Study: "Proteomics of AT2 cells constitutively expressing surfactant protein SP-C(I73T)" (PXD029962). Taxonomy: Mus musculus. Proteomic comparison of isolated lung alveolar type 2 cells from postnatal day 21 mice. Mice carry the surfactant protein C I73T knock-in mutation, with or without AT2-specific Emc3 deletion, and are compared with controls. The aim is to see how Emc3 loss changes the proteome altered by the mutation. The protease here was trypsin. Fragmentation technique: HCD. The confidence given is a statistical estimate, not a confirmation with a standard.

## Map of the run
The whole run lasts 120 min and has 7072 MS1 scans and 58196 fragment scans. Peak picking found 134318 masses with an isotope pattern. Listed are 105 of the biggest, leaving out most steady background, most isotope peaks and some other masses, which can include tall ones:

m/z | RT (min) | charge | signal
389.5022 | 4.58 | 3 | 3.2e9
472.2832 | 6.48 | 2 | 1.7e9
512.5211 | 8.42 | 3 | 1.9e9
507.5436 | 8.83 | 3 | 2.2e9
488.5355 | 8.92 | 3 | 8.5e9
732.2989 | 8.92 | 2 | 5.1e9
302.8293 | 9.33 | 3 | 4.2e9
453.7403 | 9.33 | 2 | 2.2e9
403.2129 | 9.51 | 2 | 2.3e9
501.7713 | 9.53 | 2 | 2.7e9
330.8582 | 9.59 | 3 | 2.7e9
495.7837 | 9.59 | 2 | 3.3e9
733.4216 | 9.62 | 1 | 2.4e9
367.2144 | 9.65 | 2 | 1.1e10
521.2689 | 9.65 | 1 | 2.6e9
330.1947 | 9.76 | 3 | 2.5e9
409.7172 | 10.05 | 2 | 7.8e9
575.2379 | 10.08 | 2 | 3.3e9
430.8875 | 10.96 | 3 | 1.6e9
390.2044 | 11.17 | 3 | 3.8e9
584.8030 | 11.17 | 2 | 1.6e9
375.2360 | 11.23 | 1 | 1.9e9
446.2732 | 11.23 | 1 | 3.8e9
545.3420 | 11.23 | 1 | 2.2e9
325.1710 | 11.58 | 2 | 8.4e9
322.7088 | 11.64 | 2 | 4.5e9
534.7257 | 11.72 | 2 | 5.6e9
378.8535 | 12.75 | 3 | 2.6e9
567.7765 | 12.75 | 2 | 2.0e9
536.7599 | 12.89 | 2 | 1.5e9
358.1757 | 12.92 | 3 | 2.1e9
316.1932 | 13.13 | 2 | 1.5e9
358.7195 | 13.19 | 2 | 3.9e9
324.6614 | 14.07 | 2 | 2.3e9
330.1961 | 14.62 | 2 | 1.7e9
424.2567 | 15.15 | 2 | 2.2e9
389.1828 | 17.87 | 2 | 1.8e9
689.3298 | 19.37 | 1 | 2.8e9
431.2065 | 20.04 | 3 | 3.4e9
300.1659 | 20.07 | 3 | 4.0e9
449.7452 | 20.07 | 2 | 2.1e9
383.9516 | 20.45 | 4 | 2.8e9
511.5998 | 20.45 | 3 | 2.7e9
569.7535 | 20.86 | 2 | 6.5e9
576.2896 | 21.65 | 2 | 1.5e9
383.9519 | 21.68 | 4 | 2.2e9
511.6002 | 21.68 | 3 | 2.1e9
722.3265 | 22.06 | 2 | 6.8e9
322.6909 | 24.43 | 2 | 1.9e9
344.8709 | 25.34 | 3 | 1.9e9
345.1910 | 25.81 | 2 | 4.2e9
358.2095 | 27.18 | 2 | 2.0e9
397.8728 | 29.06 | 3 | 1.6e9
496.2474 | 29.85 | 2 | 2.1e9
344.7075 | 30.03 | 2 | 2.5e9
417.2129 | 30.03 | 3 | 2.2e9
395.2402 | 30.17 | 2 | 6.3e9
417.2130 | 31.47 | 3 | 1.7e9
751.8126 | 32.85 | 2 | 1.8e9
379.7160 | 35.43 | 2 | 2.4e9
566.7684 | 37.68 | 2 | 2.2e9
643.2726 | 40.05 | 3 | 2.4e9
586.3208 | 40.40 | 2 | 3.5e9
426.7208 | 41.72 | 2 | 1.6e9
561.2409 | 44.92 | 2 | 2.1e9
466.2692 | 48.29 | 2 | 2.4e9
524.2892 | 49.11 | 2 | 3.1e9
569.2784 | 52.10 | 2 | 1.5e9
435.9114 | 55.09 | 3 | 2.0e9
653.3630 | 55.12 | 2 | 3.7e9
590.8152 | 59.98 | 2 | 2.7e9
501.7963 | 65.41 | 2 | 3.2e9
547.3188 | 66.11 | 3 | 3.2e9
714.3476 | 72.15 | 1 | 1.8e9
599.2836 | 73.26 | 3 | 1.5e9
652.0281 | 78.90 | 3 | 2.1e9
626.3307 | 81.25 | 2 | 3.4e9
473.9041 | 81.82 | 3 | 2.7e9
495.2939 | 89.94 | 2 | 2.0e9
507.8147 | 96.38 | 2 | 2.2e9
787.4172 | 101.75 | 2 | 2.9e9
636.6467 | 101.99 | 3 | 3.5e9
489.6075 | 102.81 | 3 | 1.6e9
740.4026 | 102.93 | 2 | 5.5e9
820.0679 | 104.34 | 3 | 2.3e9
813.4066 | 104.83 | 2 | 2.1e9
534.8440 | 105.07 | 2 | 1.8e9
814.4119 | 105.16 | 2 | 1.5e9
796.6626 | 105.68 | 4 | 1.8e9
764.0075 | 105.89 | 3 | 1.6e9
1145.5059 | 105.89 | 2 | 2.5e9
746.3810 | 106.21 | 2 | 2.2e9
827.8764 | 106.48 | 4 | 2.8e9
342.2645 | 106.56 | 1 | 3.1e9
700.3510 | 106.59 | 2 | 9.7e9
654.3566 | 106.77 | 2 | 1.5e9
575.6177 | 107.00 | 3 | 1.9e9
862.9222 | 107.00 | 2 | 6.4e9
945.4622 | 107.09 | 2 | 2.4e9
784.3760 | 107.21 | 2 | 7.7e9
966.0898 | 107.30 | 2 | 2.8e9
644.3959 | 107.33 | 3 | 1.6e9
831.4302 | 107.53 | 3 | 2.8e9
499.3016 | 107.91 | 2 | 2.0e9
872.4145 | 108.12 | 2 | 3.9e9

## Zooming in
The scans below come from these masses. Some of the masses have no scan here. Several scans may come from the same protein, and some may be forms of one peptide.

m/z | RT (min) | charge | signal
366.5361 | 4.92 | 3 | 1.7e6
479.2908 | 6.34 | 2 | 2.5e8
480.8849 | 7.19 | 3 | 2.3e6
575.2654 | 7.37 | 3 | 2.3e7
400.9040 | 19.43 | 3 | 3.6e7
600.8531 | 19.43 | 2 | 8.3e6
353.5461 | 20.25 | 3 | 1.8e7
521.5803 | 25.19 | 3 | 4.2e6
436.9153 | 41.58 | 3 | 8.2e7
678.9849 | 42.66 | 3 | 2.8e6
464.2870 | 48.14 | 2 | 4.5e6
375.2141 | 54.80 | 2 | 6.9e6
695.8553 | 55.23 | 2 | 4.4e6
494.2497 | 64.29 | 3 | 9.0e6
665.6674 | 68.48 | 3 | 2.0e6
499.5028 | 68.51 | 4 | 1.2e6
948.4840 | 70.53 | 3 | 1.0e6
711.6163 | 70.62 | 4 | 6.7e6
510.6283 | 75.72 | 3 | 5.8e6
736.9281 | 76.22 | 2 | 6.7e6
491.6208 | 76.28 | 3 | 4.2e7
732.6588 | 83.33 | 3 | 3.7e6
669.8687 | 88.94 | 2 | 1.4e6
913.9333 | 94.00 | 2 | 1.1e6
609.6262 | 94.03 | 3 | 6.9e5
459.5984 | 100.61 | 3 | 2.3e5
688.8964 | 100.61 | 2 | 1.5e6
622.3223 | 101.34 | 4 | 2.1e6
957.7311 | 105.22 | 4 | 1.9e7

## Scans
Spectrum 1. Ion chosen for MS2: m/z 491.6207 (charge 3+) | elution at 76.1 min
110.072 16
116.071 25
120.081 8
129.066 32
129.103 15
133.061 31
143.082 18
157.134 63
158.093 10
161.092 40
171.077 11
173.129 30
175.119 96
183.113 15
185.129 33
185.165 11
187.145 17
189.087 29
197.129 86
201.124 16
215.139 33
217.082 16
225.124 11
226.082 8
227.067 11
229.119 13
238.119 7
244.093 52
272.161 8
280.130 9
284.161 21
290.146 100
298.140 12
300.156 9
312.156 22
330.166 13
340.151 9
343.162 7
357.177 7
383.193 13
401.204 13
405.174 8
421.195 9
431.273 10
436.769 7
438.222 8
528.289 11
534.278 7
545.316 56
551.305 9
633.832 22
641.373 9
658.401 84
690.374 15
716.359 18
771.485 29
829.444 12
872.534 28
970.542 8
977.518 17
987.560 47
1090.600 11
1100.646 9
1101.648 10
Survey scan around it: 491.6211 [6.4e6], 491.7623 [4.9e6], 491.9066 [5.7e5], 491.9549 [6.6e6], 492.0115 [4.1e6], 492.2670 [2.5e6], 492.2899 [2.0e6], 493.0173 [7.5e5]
Best candidate: TSIAIDTIINQKR
Conf.: near certain, 99%
Alternatives: none close
Protein: ATP synthase F(1) complex subunit alpha, mitochondrial (Atp5f1a, Q03265)
Fragment matches: 158.093 -> y(1)-NH3; 161.092 -> a(2); 171.077 -> b(2)-H2O; 175.119 -> y(1); 189.087 -> b(2); 272.161 -> int. SIA; 284.161 -> b(3)-H2O; 300.156 -> int. AID; 312.156 -> int. IDT-H2O; 330.166 -> int. IDT; 401.204 -> int. AIDT; 431.273 -> y(3); 436.769 -> y(7) 2+; 528.289 -> y(4)-NH3; 545.316 -> y(4); 641.373 -> y(5)-NH3; 658.401 -> y(5); 771.485 -> y(6); 872.534 -> y(7); 970.542 -> y(8)-NH3; 987.560 -> y(8); 1100.646 -> y(9); 1101.648 -> y(9) M+1

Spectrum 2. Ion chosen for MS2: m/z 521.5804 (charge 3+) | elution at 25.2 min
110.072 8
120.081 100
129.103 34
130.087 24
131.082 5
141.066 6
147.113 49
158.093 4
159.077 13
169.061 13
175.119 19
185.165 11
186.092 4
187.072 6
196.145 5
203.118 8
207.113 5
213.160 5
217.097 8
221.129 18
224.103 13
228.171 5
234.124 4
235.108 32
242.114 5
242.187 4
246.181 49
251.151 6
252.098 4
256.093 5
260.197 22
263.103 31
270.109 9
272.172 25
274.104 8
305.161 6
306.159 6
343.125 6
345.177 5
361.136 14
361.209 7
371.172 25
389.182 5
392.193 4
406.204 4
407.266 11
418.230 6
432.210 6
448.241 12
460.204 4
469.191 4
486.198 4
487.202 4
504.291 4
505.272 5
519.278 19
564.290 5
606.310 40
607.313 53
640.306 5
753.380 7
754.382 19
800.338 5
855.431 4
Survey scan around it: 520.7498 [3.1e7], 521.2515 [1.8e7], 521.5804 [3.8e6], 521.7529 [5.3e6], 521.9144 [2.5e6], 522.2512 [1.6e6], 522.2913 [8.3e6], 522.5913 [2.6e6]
Best candidate: no peptide assigned

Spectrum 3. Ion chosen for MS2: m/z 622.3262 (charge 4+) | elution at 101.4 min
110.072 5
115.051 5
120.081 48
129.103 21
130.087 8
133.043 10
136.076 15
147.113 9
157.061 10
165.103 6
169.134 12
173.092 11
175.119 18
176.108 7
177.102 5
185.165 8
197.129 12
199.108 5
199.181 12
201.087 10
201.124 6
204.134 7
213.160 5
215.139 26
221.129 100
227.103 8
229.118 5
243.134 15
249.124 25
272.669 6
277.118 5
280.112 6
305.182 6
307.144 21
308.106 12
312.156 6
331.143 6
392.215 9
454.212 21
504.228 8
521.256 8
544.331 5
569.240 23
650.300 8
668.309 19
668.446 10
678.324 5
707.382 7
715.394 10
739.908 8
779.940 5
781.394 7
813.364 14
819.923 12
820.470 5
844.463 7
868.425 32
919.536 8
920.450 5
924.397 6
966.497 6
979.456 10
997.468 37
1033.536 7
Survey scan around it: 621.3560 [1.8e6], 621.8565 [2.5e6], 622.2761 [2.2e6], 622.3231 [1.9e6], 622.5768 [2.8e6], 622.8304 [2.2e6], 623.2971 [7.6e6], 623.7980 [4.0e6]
Best candidate: LEAELDEEKNTVELLTDRVNR
Conf.: toss-up, 60%
Alternatives: none close
Protein: Cingulin (Cgn, P59242), if the peptide is right
Fragment matches: 175.119 -> y(1); 215.139 -> a(2); 243.134 -> b(2); 272.669 -> y(4) 2+; 544.331 -> y(4); 715.394 -> y(12) 2+
Probable co-eluting peptide: TFESLVDFC[+57.0215]K (2+), giving 147.113 -> y(1); 249.124 -> b(2); 307.144 -> y(2); 454.212 -> y(3); 569.240 -> y(4); 668.309 -> y(5); 781.394 -> y(6); 868.425 -> y(7); 997.468 -> y(8)

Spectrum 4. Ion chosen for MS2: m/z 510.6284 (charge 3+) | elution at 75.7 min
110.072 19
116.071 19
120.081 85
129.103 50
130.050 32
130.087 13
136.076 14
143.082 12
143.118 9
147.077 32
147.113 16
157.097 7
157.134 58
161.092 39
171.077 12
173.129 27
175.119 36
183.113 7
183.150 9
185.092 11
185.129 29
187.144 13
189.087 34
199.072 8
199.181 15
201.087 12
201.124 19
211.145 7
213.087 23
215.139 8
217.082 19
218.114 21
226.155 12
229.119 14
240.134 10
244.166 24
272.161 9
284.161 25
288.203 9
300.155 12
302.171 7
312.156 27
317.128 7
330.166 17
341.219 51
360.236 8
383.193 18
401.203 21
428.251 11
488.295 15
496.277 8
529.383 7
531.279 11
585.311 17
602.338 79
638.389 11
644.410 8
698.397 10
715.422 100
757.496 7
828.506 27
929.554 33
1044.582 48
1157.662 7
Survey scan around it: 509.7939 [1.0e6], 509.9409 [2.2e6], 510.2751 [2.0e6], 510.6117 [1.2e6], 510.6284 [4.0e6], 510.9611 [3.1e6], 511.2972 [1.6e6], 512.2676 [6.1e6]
Against scan 1, this peptide measures about 57.02 Da heavier. The peaks in common include that scan's b(2) and y(1). Moved by the same mass: scan 1's y(3) to 488.295, y(4) to 602.338, y(5) to 715.422, y(6) to 828.506, y(7) to 929.554.
Best candidate: TSIAIDTIINQK[+57.0215]R
Conf.: very likely, 90%
Alternatives: none close
Protein: ATP synthase F(1) complex subunit alpha, mitochondrial (Atp5f1a, Q03265)
Fragment matches: 161.092 -> a(2); 171.077 -> b(2)-H2O; 175.119 -> y(1); 189.087 -> b(2); 272.161 -> int. SIA; 284.161 -> b(3)-H2O; 300.155 -> int. AID; 302.171 -> b(3); 312.156 -> int. IDT-H2O; 330.166 -> int. IDT; 341.219 -> int. IIN; 360.236 -> y(2); 401.203 -> int. AIDT; 488.295 -> y(3); 585.311 -> y(4)-NH3; 602.338 -> y(4); 698.397 -> y(5)-NH3; 715.422 -> y(5); 828.506 -> y(6); 929.554 -> y(7); 1044.582 -> y(8); 1157.662 -> y(9)

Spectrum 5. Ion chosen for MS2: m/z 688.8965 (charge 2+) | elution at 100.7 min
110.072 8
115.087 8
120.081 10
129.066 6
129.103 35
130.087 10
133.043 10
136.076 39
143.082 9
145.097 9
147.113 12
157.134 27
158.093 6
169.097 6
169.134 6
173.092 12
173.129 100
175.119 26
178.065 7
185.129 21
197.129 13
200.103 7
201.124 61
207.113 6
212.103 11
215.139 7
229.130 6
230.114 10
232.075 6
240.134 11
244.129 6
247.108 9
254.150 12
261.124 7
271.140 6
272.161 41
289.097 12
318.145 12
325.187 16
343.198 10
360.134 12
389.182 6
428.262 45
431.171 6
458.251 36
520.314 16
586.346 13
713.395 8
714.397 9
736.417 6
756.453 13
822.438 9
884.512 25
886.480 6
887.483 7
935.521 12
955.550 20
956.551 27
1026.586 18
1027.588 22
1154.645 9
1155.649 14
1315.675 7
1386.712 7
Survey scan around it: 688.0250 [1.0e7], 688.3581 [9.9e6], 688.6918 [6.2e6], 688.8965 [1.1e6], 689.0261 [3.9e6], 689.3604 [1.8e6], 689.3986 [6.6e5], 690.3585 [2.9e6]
Best candidate: ALASVLTSNPYIK
Conf.: very likely, 85%
Alternatives: ALSAVLTSNPYIK [long shot, 15%]
Two adjacent residues could be the other way round.
Protein: Leucine-rich repeat-containing protein 74B (Lrrc74b, Q14BP6)
Fragment matches under the best match: 129.103 -> y(1)-H2O; 130.087 -> y(1)-NH3; 136.076 -> Y immonium; 147.113 -> y(1); 157.134 -> a(2); 185.129 -> b(2); 325.187 -> b(4)-H2O; 343.198 -> b(4); 520.314 -> y(4); 822.438 -> y(7); 935.521 -> y(8)

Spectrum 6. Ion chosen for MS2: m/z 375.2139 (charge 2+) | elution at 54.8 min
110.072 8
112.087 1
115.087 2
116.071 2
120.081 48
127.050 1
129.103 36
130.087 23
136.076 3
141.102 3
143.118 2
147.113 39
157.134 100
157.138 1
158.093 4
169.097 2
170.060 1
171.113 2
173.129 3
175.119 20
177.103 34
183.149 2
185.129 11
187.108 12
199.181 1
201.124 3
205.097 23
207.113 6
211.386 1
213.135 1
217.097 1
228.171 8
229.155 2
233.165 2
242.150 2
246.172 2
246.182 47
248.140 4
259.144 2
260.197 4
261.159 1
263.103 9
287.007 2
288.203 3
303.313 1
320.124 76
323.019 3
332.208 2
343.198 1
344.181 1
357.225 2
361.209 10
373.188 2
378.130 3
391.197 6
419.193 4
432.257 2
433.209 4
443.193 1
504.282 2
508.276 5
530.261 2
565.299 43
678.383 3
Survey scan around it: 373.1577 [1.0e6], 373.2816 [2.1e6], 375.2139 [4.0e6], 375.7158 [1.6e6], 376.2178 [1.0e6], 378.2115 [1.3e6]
Best candidate: ALGFDVK
Conf.: near certain, 99%
Alternatives: none close
Protein: Centrin-3 (Cetn3, O35648)
Fragment matches: 120.081 -> F immonium; 129.103 -> y(1)-H2O; 130.087 -> y(1)-NH3; 143.118 -> int. LG-CO; 147.113 -> y(1); 157.134 -> a(2); 171.113 -> int. LG; 177.103 -> int. GF-CO; 185.129 -> b(2); 205.097 -> int. GF; 228.171 -> y(2)-H2O; 229.155 -> y(2)-NH3; 242.150 -> b(3); 246.182 -> y(2); 263.103 -> int. FD; 320.124 -> int. GFD; 343.198 -> y(3)-H2O; 344.181 -> y(3)-NH3; 361.209 -> y(3); 419.193 -> int. GFDV; 433.209 -> int. LGFD; 508.276 -> y(4); 565.299 -> y(5); 678.383 -> y(6)

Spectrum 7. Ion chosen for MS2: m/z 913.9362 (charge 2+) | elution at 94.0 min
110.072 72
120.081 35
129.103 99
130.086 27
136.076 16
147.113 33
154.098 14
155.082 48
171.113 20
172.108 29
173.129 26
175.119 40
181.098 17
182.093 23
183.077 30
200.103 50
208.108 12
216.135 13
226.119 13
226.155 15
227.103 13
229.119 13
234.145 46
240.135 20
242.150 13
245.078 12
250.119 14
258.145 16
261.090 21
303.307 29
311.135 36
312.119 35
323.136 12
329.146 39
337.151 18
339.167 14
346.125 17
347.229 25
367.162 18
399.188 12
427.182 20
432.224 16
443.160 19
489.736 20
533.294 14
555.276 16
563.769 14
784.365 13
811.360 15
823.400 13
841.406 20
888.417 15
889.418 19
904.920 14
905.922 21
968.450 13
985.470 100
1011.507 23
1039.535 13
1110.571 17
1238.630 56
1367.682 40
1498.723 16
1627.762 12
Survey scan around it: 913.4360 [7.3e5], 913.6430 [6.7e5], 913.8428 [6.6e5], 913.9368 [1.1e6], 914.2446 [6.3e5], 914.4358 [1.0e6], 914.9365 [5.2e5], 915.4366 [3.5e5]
Best candidate: QAEMEGAVQSIQGELSK and a sodium ion in place of a proton (+21.982 Da), position not fixed by the fragments
Conf.: very likely, 90%
Alternatives: none close
Protein: Caveolae-associated protein 1 (Cavin1, O54724)
Fragment matches: 129.103 -> y(1)-H2O; 130.086 -> y(1)-NH3; 147.113 -> y(1); 172.108 -> a(2); 182.093 -> b(2)-H2O; 183.077 -> b(2)-NH3; 200.103 -> b(2); 216.135 -> y(2)-H2O; 234.145 -> y(2); 311.135 -> b(3)-H2O; 312.119 -> b(3)-NH3; 329.146 -> b(3); 347.229 -> y(3); 443.160 -> b(4)-NH3; 555.276 -> y(5); 904.920 -> parent-H2O 2+; 1011.507 -> y(9); 1110.571 -> y(10); 1238.630 -> y(12); 1367.682 -> y(13); 1498.723 -> y(14); 1627.762 -> y(15)

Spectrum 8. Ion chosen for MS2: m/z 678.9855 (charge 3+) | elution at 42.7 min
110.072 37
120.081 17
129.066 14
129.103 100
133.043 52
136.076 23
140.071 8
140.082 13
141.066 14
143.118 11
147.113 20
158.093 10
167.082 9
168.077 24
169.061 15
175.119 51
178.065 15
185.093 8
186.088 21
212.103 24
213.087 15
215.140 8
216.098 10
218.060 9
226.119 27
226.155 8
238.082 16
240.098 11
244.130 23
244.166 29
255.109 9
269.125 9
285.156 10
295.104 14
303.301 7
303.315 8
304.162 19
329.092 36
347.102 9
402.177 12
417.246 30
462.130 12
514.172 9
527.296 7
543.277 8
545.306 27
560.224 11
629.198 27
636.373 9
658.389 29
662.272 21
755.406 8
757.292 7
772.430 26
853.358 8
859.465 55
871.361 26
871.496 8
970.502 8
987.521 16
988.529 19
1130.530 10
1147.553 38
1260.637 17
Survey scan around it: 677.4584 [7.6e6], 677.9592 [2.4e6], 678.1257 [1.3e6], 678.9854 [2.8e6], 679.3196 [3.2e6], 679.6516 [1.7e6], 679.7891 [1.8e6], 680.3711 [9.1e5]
Best candidate: QGC[+57.0215]GEDKIC[+57.0215]QSNLQLER
Conf.: near certain, 99%
Alternatives: none close
Protein: Integrin alpha-7 (Itga7, Q61738) (or a close relative)
Fragment matches: 133.043 -> C(cam) immonium; 158.093 -> a(2); 168.077 -> b(2)-H2O; 169.061 -> b(2)-NH3; 175.119 -> y(1); 186.088 -> b(2); 216.098 -> int. QS; 218.060 -> int. GC[+57.0215]; 244.130 -> int. DK; 304.162 -> y(2); 329.092 -> b(3)-NH3; 347.102 -> int. C[+57.0215]GE; 417.246 -> y(3); 462.130 -> int. C[+57.0215]GED; 514.172 -> b(5)-H2O; 527.296 -> y(4)-H2O; 545.306 -> y(4); 629.198 -> b(6)-H2O; 658.389 -> y(5); 755.406 -> y(6)-NH3; 757.292 -> b(7)-H2O; 772.430 -> y(6); 859.465 -> y(7); 871.361 -> b(8)-NH3; 970.502 -> y(8)-NH3; 987.521 -> y(8); 988.529 -> y(8) M+1; 1130.530 -> y(9)-NH3; 1147.553 -> y(9); 1260.637 -> y(10)

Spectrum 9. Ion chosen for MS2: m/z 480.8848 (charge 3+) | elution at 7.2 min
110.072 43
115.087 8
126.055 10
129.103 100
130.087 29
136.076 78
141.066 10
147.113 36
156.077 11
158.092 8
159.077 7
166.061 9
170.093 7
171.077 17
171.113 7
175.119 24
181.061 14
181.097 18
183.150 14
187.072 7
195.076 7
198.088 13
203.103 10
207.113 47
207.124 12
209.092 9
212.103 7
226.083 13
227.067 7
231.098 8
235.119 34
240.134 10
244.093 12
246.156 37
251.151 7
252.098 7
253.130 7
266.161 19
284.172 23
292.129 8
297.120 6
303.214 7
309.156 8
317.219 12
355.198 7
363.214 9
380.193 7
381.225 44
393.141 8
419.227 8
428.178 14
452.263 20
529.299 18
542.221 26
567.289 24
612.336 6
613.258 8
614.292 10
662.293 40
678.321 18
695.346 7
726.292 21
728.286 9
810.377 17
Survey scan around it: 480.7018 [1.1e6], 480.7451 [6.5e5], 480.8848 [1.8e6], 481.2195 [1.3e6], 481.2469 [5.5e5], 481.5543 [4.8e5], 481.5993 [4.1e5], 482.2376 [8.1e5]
Best candidate: QSTENADQDAPHK
Conf.: near certain, 99%
Alternatives: none close
Protein: Protein O-mannosyl-transferase TMTC3 (Tmtc3, Q8BRH0)
Fragment matches: 110.072 -> H immonium; 129.103 -> y(1)-H2O; 130.087 -> y(1)-NH3; 147.113 -> y(1); 198.088 -> b(2)-H2O; 266.161 -> y(2)-H2O; 284.172 -> y(2); 363.214 -> y(3)-H2O; 381.225 -> y(3); 428.178 -> b(4)-H2O; 452.263 -> y(4); 542.221 -> b(5)-H2O; 567.289 -> y(5); 613.258 -> b(6)-H2O; 678.321 -> y(6)-NH3; 695.346 -> y(6); 728.286 -> b(7)-H2O; 810.377 -> y(7)

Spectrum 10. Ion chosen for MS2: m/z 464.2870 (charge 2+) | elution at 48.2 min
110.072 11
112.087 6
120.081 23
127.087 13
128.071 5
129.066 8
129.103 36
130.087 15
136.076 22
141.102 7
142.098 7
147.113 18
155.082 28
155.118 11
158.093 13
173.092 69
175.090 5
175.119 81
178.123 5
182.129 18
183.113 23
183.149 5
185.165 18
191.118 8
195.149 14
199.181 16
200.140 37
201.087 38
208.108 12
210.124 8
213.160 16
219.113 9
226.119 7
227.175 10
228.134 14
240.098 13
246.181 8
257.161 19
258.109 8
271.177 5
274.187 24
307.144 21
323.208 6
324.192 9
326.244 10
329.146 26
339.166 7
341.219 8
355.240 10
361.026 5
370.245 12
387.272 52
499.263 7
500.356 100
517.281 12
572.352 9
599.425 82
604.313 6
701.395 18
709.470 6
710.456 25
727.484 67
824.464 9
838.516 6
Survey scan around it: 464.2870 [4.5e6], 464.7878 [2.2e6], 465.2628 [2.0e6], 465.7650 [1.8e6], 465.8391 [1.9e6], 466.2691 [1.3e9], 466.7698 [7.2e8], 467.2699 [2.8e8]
Best candidate: AEQVILVR
Conf.: near certain, 99%
Alternatives: none close
Protein: Nectin-2 (Nectin2, P32507)
Fragment matches: 112.087 -> R-NH3 immonium; 158.093 -> y(1)-NH3; 173.092 -> a(2); 175.119 -> y(1); 185.165 -> int. VI-CO; 199.181 -> int. IL-CO; 200.140 -> int. QV-CO; 201.087 -> b(2); 213.160 -> int. VI; 227.175 -> int. IL; 228.134 -> int. QV; 240.098 -> int. EQ-H2O; 257.161 -> y(2)-NH3; 258.109 -> int. EQ; 274.187 -> y(2); 326.244 -> int. VIL; 329.146 -> b(3); 341.219 -> int. QVI; 370.245 -> y(3)-NH3; 387.272 -> y(3); 500.356 -> y(4); 599.425 -> y(5); 710.456 -> y(6)-NH3; 727.484 -> y(6); 838.516 -> y(7)-H2O

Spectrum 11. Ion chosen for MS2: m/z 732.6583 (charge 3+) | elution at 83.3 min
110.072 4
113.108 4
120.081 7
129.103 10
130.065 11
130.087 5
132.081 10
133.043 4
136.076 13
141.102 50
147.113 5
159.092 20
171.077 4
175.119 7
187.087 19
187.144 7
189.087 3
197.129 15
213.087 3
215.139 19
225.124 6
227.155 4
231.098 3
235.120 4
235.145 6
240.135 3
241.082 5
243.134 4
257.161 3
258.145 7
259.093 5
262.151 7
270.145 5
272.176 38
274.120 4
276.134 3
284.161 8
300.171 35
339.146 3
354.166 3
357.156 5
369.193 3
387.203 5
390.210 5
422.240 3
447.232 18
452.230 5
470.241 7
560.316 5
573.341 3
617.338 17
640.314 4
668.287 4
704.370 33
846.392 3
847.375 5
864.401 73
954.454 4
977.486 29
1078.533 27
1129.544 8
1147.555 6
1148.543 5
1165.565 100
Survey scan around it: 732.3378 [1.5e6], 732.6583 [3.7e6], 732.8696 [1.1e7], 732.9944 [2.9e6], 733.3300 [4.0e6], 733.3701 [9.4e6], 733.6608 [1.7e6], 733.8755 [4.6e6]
Best candidate: ELEETSEETGHWQSMFQK
Conf.: very likely, 90%
Alternatives: none close
Protein: Cingulin (Cgn, P59242)
Fragment matches: 110.072 -> H immonium; 120.081 -> F immonium; 129.103 -> y(1)-H2O; 130.087 -> y(1)-NH3; 147.113 -> y(1); 159.092 -> W immonium; 215.139 -> a(2); 225.124 -> b(2)-H2O; 243.134 -> b(2); 257.161 -> y(2)-H2O; 258.145 -> y(2)-NH3; 354.166 -> b(3)-H2O; 422.240 -> y(3); 640.314 -> y(5); 954.454 -> y(7); 1148.543 -> y(9)
Probable co-eluting peptide: LWSTLC[+57.0215]SGLGQSR (2+), giving 175.119 -> y(1); 262.151 -> y(2); 300.171 -> b(2); 387.203 -> b(3); 390.210 -> y(3); 447.232 -> y(4); 560.316 -> y(5); 617.338 -> y(6); 704.370 -> y(7); 864.401 -> y(8); 977.486 -> y(9); 1078.533 -> y(10); 1165.565 -> y(11)

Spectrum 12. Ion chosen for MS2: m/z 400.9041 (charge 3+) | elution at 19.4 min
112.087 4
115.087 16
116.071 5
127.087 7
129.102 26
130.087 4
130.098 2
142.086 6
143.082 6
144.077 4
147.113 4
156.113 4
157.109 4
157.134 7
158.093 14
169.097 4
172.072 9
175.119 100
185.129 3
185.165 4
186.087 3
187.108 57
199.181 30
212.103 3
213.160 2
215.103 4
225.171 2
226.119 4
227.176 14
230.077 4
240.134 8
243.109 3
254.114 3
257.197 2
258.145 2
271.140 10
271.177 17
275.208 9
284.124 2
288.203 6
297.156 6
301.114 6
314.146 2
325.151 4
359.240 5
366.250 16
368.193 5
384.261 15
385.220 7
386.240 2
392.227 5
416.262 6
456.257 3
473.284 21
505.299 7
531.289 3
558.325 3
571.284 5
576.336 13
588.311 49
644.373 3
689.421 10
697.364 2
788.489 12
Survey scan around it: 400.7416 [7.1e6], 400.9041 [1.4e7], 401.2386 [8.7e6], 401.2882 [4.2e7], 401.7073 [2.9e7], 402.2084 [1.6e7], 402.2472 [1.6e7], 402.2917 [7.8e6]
Best candidate: AANGVVLATEKK
Conf.: very likely, 90%
Alternatives: none close
Protein: Proteasome subunit alpha type-2 (Psma2, P49722)
Fragment matches: 115.087 -> a(2); 129.102 -> y(1)-H2O; 130.087 -> y(1)-NH3; 143.082 -> b(2); 147.113 -> y(1); 257.197 -> y(2)-H2O; 275.208 -> y(2); 314.146 -> b(4); 386.240 -> y(3)-H2O; 505.299 -> y(4); 558.325 -> y(5)-H2O; 576.336 -> y(5); 689.421 -> y(6); 788.489 -> y(7)

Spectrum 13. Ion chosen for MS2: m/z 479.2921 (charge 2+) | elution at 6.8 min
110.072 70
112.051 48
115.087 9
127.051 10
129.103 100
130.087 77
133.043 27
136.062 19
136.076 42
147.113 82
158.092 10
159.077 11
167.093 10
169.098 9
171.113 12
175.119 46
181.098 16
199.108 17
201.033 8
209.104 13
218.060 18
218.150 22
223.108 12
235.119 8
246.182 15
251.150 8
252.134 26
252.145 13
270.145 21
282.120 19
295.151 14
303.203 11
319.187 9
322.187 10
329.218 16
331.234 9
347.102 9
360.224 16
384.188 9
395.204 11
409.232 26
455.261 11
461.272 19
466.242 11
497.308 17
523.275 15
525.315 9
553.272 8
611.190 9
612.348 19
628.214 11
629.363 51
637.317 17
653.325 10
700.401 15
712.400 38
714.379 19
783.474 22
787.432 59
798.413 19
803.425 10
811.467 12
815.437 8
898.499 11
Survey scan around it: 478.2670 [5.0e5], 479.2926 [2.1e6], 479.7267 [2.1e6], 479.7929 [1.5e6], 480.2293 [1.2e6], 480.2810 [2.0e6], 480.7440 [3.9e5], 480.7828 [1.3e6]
Best candidate: LSKPASQVK
Conf.: toss-up, 40%
Alternatives: LSPKASQVK [long shot, 35%]
Two adjacent residues could be the other way round.
Fragment matches under the best match: 129.103 -> y(1)-H2O; 130.087 -> y(1)-NH3; 147.113 -> y(1); 246.182 -> y(2); 329.218 -> b(3); 384.188 -> int. PASQ; 461.272 -> y(4); 497.308 -> b(5); 629.363 -> y(6); 712.400 -> b(7); 783.474 -> a(8); 811.467 -> b(8)

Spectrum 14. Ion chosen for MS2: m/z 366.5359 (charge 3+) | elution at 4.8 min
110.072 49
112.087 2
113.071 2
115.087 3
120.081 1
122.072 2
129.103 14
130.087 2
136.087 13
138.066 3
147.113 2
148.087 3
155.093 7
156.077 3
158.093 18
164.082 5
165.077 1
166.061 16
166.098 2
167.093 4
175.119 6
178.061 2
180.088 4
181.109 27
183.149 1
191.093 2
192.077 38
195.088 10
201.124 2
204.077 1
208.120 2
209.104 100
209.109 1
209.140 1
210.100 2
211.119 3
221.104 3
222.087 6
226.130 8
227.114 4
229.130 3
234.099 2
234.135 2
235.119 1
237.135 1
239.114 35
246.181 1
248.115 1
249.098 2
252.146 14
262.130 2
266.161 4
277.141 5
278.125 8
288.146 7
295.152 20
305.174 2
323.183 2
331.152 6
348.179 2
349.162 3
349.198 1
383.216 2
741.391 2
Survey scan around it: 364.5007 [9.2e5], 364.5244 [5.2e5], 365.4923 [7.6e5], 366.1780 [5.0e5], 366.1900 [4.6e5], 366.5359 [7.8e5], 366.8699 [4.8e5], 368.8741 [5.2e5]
Best candidate: KVETEQHVK
Conf.: toss-up, 45%
Alternatives: none close
Protein: Arf-GAP with Rho-GAP domain, ANK repeat and PH domain-containing protein 1 (Arap1, Q4LDD4), if the peptide is right
Fragment matches: 110.072 -> H immonium; 129.103 -> y(1)-H2O; 130.087 -> y(1)-NH3; 147.113 -> y(1); 246.181 -> y(2); 741.391 -> y(6)

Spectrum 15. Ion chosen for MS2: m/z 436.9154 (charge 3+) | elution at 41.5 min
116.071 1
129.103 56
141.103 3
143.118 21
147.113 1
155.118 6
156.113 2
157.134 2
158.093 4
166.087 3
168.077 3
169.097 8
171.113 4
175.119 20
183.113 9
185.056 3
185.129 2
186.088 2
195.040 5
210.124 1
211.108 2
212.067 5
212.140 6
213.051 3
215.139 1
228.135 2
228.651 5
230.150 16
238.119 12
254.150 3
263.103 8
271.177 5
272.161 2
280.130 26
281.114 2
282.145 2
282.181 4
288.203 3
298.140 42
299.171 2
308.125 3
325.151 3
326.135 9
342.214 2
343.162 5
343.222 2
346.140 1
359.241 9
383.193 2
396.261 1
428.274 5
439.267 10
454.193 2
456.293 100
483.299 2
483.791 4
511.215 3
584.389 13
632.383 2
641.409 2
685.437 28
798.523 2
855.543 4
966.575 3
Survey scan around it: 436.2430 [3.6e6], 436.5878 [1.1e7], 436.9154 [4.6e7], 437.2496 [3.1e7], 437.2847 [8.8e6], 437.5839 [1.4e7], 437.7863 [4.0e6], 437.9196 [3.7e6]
Best candidate: no confident match

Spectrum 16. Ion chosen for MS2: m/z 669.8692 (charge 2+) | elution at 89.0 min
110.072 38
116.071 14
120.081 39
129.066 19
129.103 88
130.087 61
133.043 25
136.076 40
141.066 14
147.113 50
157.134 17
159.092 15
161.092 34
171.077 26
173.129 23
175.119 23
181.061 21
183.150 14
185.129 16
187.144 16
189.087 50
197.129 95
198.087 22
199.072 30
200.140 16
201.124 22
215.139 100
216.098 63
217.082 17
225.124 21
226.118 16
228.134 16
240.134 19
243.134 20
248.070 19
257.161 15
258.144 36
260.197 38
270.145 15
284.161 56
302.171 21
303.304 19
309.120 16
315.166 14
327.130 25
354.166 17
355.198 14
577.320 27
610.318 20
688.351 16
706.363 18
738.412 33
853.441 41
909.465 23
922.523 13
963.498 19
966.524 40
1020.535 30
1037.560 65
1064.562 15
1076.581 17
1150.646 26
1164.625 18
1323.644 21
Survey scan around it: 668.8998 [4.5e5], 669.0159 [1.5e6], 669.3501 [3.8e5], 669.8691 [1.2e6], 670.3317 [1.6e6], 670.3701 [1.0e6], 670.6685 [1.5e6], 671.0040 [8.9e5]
Against scan 1, the neutral mass is about 134.12 Da lighter. Recurring here: that scan's b(2). Shifted by that mass: scan 1's y(8) to 853.441 (y(7) here), y(9) to 966.524 (y(8) here).
Best candidate: TSIAIDTIINQK, carrying a sodium ion in place of a proton (+21.982 Da) at an undetermined site
Conf.: very likely, 90%
Alternatives: none close
Protein: ATP synthase F(1) complex subunit alpha, mitochondrial (Atp5f1a, Q03265)
Fragment matches: 129.103 -> y(1)-H2O; 130.087 -> y(1)-NH3; 147.113 -> y(1); 161.092 -> a(2); 171.077 -> b(2)-H2O; 189.087 -> b(2); 257.161 -> y(2)-H2O; 258.144 -> y(2)-NH3; 284.161 -> b(3)-H2O; 302.171 -> b(3); 355.198 -> b(4)-H2O; 853.441 -> y(7); 966.524 -> y(8); 1020.535 -> y(9)-NH3; 1037.560 -> y(9); 1064.562 -> b(10); 1150.646 -> y(10)

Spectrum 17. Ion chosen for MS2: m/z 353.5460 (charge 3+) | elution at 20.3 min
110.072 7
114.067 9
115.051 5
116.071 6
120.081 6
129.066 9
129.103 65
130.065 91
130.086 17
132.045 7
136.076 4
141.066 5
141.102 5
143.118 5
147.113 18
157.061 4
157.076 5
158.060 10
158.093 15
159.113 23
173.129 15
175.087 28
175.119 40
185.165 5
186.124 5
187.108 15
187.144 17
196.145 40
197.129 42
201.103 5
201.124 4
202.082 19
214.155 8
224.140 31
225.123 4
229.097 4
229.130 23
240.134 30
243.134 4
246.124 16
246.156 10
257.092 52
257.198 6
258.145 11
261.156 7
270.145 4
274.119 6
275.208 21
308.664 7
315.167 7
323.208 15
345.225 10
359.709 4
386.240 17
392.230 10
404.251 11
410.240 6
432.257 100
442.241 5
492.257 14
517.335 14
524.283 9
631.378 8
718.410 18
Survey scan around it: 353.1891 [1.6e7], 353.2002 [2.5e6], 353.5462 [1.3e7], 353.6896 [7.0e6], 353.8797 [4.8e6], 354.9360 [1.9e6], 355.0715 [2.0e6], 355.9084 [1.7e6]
Best candidate: QIVSNLEKK
Conf.: toss-up, 50%
Alternatives: QLVSNLEKK [toss-up, 50%]
Leucine and isoleucine cannot be told apart here.
Protein: Myosin-11 (Myh11, O08638) (or a close relative)
Fragment matches under the best match: 129.103 -> y(1)-H2O; 130.086 -> y(1)-NH3; 147.113 -> y(1); 214.155 -> a(2); 224.140 -> b(2)-H2O; 225.123 -> b(2)-NH3; 257.198 -> y(2)-H2O; 275.208 -> y(2); 323.208 -> b(3)-H2O; 359.709 -> y(6) 2+; 386.240 -> y(3)-H2O; 404.251 -> y(3); 410.240 -> b(4)-H2O; 517.335 -> y(4); 524.283 -> b(5)-H2O; 631.378 -> y(5); 718.410 -> y(6)

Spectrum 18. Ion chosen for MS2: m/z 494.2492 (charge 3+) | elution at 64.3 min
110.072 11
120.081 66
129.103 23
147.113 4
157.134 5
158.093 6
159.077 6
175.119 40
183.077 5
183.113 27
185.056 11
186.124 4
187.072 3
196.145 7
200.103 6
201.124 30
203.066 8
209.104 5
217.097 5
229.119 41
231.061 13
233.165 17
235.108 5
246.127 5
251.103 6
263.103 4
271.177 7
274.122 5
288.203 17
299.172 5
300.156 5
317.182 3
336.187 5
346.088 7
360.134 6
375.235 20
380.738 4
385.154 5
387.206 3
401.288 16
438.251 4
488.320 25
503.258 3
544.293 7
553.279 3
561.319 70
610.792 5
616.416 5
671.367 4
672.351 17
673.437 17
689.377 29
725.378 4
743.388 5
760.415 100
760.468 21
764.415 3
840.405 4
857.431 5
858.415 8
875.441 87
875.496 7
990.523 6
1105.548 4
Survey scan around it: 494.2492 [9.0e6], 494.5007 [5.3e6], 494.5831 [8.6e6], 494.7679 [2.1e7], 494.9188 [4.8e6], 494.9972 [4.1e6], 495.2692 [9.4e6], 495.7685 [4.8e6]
Best candidate: LFDDDDSGKISLR
Conf.: near certain, 99%
Alternatives: none close
Protein: Centrin-3 (Cetn3, O35648)
Fragment matches: 120.081 -> F immonium; 158.093 -> y(1)-NH3; 175.119 -> y(1); 233.165 -> a(2); 271.177 -> y(2)-NH3; 288.203 -> y(2); 346.088 -> int. DDD; 375.235 -> y(3); 380.738 -> y(7) 2+; 438.251 -> y(8) 2+; 488.320 -> y(4); 553.279 -> y(10) 2+; 610.792 -> y(11) 2+; 616.416 -> y(5); 673.437 -> y(6); 760.468 -> y(7); 875.496 -> y(8); 990.523 -> y(9); 1105.548 -> y(10)
Probable co-eluting peptide: LDAQC[+57.0215]LLR (2+), giving 229.119 -> b(2); 300.156 -> b(3); 401.288 -> y(3); 561.319 -> y(4); 689.377 -> y(5); 760.415 -> y(6); 875.441 -> y(7)

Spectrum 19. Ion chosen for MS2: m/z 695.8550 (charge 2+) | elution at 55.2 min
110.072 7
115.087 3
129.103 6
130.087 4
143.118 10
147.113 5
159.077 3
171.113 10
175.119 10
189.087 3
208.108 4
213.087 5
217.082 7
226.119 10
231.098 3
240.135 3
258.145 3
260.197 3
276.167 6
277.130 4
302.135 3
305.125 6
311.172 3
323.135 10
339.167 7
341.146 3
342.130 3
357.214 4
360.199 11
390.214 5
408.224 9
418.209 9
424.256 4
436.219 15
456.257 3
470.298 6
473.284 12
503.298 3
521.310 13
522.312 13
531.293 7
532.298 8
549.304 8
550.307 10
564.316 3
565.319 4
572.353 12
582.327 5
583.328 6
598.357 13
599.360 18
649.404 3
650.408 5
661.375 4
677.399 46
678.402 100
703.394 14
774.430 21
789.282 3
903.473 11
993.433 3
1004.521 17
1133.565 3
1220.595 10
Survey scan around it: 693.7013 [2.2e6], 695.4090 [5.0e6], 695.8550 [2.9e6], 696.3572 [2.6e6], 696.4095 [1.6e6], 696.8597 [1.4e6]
Best candidate: VASETEAMVLGQR
Conf.: near certain, 99%
Alternatives: none close
Protein: a variant or close relative of Cingulin (Cgn, P59242)
Fragment matches: 143.118 -> a(2); 171.113 -> b(2); 175.119 -> y(1); 240.135 -> b(3)-H2O; 258.145 -> b(3); 302.135 -> int. TEA; 360.199 -> y(3); 456.257 -> y(4)-NH3; 473.284 -> y(4); 572.353 -> y(5); 703.394 -> y(6); 774.430 -> y(7); 903.473 -> y(8); 1004.521 -> y(9); 1133.565 -> y(10); 1220.595 -> y(11)

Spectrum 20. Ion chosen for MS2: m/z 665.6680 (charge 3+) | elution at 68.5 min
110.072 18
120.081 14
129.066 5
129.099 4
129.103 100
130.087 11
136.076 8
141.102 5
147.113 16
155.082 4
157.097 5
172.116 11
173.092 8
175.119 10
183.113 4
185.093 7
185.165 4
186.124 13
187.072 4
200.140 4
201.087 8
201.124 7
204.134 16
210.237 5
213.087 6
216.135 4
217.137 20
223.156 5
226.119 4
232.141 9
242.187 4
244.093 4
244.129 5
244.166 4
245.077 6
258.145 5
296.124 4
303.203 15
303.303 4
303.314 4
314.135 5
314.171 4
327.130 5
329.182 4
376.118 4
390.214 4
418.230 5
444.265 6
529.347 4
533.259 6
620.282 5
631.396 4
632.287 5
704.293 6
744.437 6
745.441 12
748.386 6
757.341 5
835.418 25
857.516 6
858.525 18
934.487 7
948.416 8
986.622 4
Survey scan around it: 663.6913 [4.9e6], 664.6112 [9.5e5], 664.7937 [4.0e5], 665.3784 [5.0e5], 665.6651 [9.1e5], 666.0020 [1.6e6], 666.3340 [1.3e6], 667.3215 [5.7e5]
Best candidate: MLKAEMEDLVSSKDDVGK
Conf.: near certain, 99%
Alternatives: none close
Protein: Myosin-11 (Myh11, O08638)
Fragment matches: 129.103 -> y(1)-H2O; 130.087 -> y(1)-NH3; 147.113 -> y(1); 186.124 -> y(2)-H2O; 204.134 -> y(2); 217.137 -> a(2); 303.203 -> y(3); 329.182 -> int. KAE; 376.118 -> int. MED; 418.230 -> y(4); 444.265 -> b(4); 533.259 -> y(5); 748.386 -> y(7); 835.418 -> y(8); 934.487 -> y(9); 948.416 -> b(8)

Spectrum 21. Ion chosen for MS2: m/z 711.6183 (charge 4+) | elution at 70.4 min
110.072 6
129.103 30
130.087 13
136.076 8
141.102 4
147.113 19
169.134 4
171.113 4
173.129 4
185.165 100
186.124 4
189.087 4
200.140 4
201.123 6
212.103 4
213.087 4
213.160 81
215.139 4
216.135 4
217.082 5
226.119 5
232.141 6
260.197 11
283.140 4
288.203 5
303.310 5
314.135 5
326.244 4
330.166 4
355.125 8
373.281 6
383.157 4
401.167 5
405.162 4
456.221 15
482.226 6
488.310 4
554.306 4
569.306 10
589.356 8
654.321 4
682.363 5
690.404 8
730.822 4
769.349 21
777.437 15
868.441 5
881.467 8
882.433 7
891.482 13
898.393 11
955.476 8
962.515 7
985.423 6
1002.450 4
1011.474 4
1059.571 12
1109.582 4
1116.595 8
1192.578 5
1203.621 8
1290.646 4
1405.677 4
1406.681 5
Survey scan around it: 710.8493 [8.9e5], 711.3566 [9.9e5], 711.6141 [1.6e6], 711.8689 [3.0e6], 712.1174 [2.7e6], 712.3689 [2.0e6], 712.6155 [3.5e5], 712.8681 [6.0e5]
Best candidate: LVIPSRDPTDESKDSSGPANSTTDLLK
Conf.: near certain, 99%
Alternatives: none close
Protein: Tensin-1 (Tns1, E9Q0S6)
Fragment matches: 129.103 -> y(1)-H2O; 130.087 -> y(1)-NH3; 147.113 -> y(1); 185.165 -> a(2); 189.087 -> int. ST; 213.087 -> int. DP; 213.160 -> b(2); 216.135 -> int. SK; 217.082 -> int. TD; 226.119 -> int. GPA; 260.197 -> y(2); 283.140 -> int. PAN; 314.135 -> int. DPT; 326.244 -> b(3); 330.166 -> int. TDL; 373.281 -> y(3); 405.162 -> int. STTD; 456.221 -> int. PSRD; 488.310 -> y(4); 589.356 -> y(5); 654.321 -> int. PSRDPT; 690.404 -> y(6); 777.437 -> y(7); 891.482 -> y(8); 962.515 -> y(9); 1059.571 -> y(10); 1116.595 -> y(11); 1203.621 -> y(12); 1290.646 -> y(13); 1405.677 -> y(14); 1406.681 -> y(14) M+1

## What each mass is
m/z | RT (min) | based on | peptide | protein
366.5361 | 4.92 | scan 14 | KVETEQHVK (only a guess) | Arap1, if the peptide is right
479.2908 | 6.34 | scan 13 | LSKPASQVK (only a guess) | -
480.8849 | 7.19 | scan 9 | QSTENADQDAPHK | Tmtc3
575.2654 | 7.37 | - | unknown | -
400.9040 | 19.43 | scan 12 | AANGVVLATEKK | Psma2
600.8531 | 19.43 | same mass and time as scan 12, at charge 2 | AANGVVLATEKK | Psma2
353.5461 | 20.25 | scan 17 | QIVSNLEKK (I or L uncertain) | Myh11 (or a close relative)
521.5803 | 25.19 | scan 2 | unknown | -
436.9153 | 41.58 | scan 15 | unknown | -
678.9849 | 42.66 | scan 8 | QGC[+57.0215]GEDKIC[+57.0215]QSNLQLER | Itga7 (or a close relative)
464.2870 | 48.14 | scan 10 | AEQVILVR | Nectin2
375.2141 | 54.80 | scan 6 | ALGFDVK | Cetn3
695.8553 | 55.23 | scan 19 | VASETEAMVLGQR | a variant or close relative of Cgn
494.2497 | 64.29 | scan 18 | LFDDDDSGKISLR | Cetn3
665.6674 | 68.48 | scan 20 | MLKAEMEDLVSSKDDVGK | Myh11
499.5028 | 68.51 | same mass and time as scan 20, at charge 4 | MLKAEMEDLVSSKDDVGK | Myh11
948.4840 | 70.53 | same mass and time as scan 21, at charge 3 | LVIPSRDPTDESKDSSGPANSTTDLLK | Tns1
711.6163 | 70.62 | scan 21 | LVIPSRDPTDESKDSSGPANSTTDLLK | Tns1
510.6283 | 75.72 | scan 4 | TSIAIDTIINQK[+57.0215]R | Atp5f1a
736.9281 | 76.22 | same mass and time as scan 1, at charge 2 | TSIAIDTIINQKR | Atp5f1a
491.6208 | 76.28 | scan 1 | TSIAIDTIINQKR | Atp5f1a
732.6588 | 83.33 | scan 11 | ELEETSEETGHWQSMFQK | Cgn
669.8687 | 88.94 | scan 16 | TSIAIDTIINQK and a sodium ion in place of a proton (+21.982 Da), position not fixed by the fragments | Atp5f1a
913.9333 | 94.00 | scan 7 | QAEMEGAVQSIQGELSK, carrying a sodium ion in place of a proton (+21.982 Da) at an undetermined site | Cavin1
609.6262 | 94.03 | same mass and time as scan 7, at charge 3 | QAEMEGAVQSIQGELSK and a sodium ion in place of a proton (+21.982 Da), position not fixed by the fragments | Cavin1
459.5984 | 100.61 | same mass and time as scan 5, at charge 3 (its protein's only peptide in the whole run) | ALASVLTSNPYIK | Lrrc74b (rests on one peptide)
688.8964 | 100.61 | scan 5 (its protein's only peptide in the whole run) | ALASVLTSNPYIK | Lrrc74b (rests on one peptide)
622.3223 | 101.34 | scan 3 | LEAELDEEKNTVELLTDRVNR (uncertain) | Cgn, if the peptide is right
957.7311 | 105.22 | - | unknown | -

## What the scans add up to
- Scans 1, 4 and 16: 2 peptides of ATP synthase F(1) complex subunit alpha, mitochondrial (Atp5f1a, Q03265). These scans cover residues 219-231 of its 553 residues.
- Scans 6 and 18: 2 peptides of Centrin-3 (Cetn3, O35648). These scans cover residues 56-62 and 109-121 of its 167 residues.
- Scans 11 and 19: 2 peptides of Cingulin (Cgn, P59242) or of its close relatives. Scan 3 may belong here too.
- Scans 17 and 20: 2 peptides of Myosin-11 (Myh11, O08638). These scans cover residues 1441-1449 and 1508-1525 of its 1972 residues. 1 of the peptides could also come from a close relative.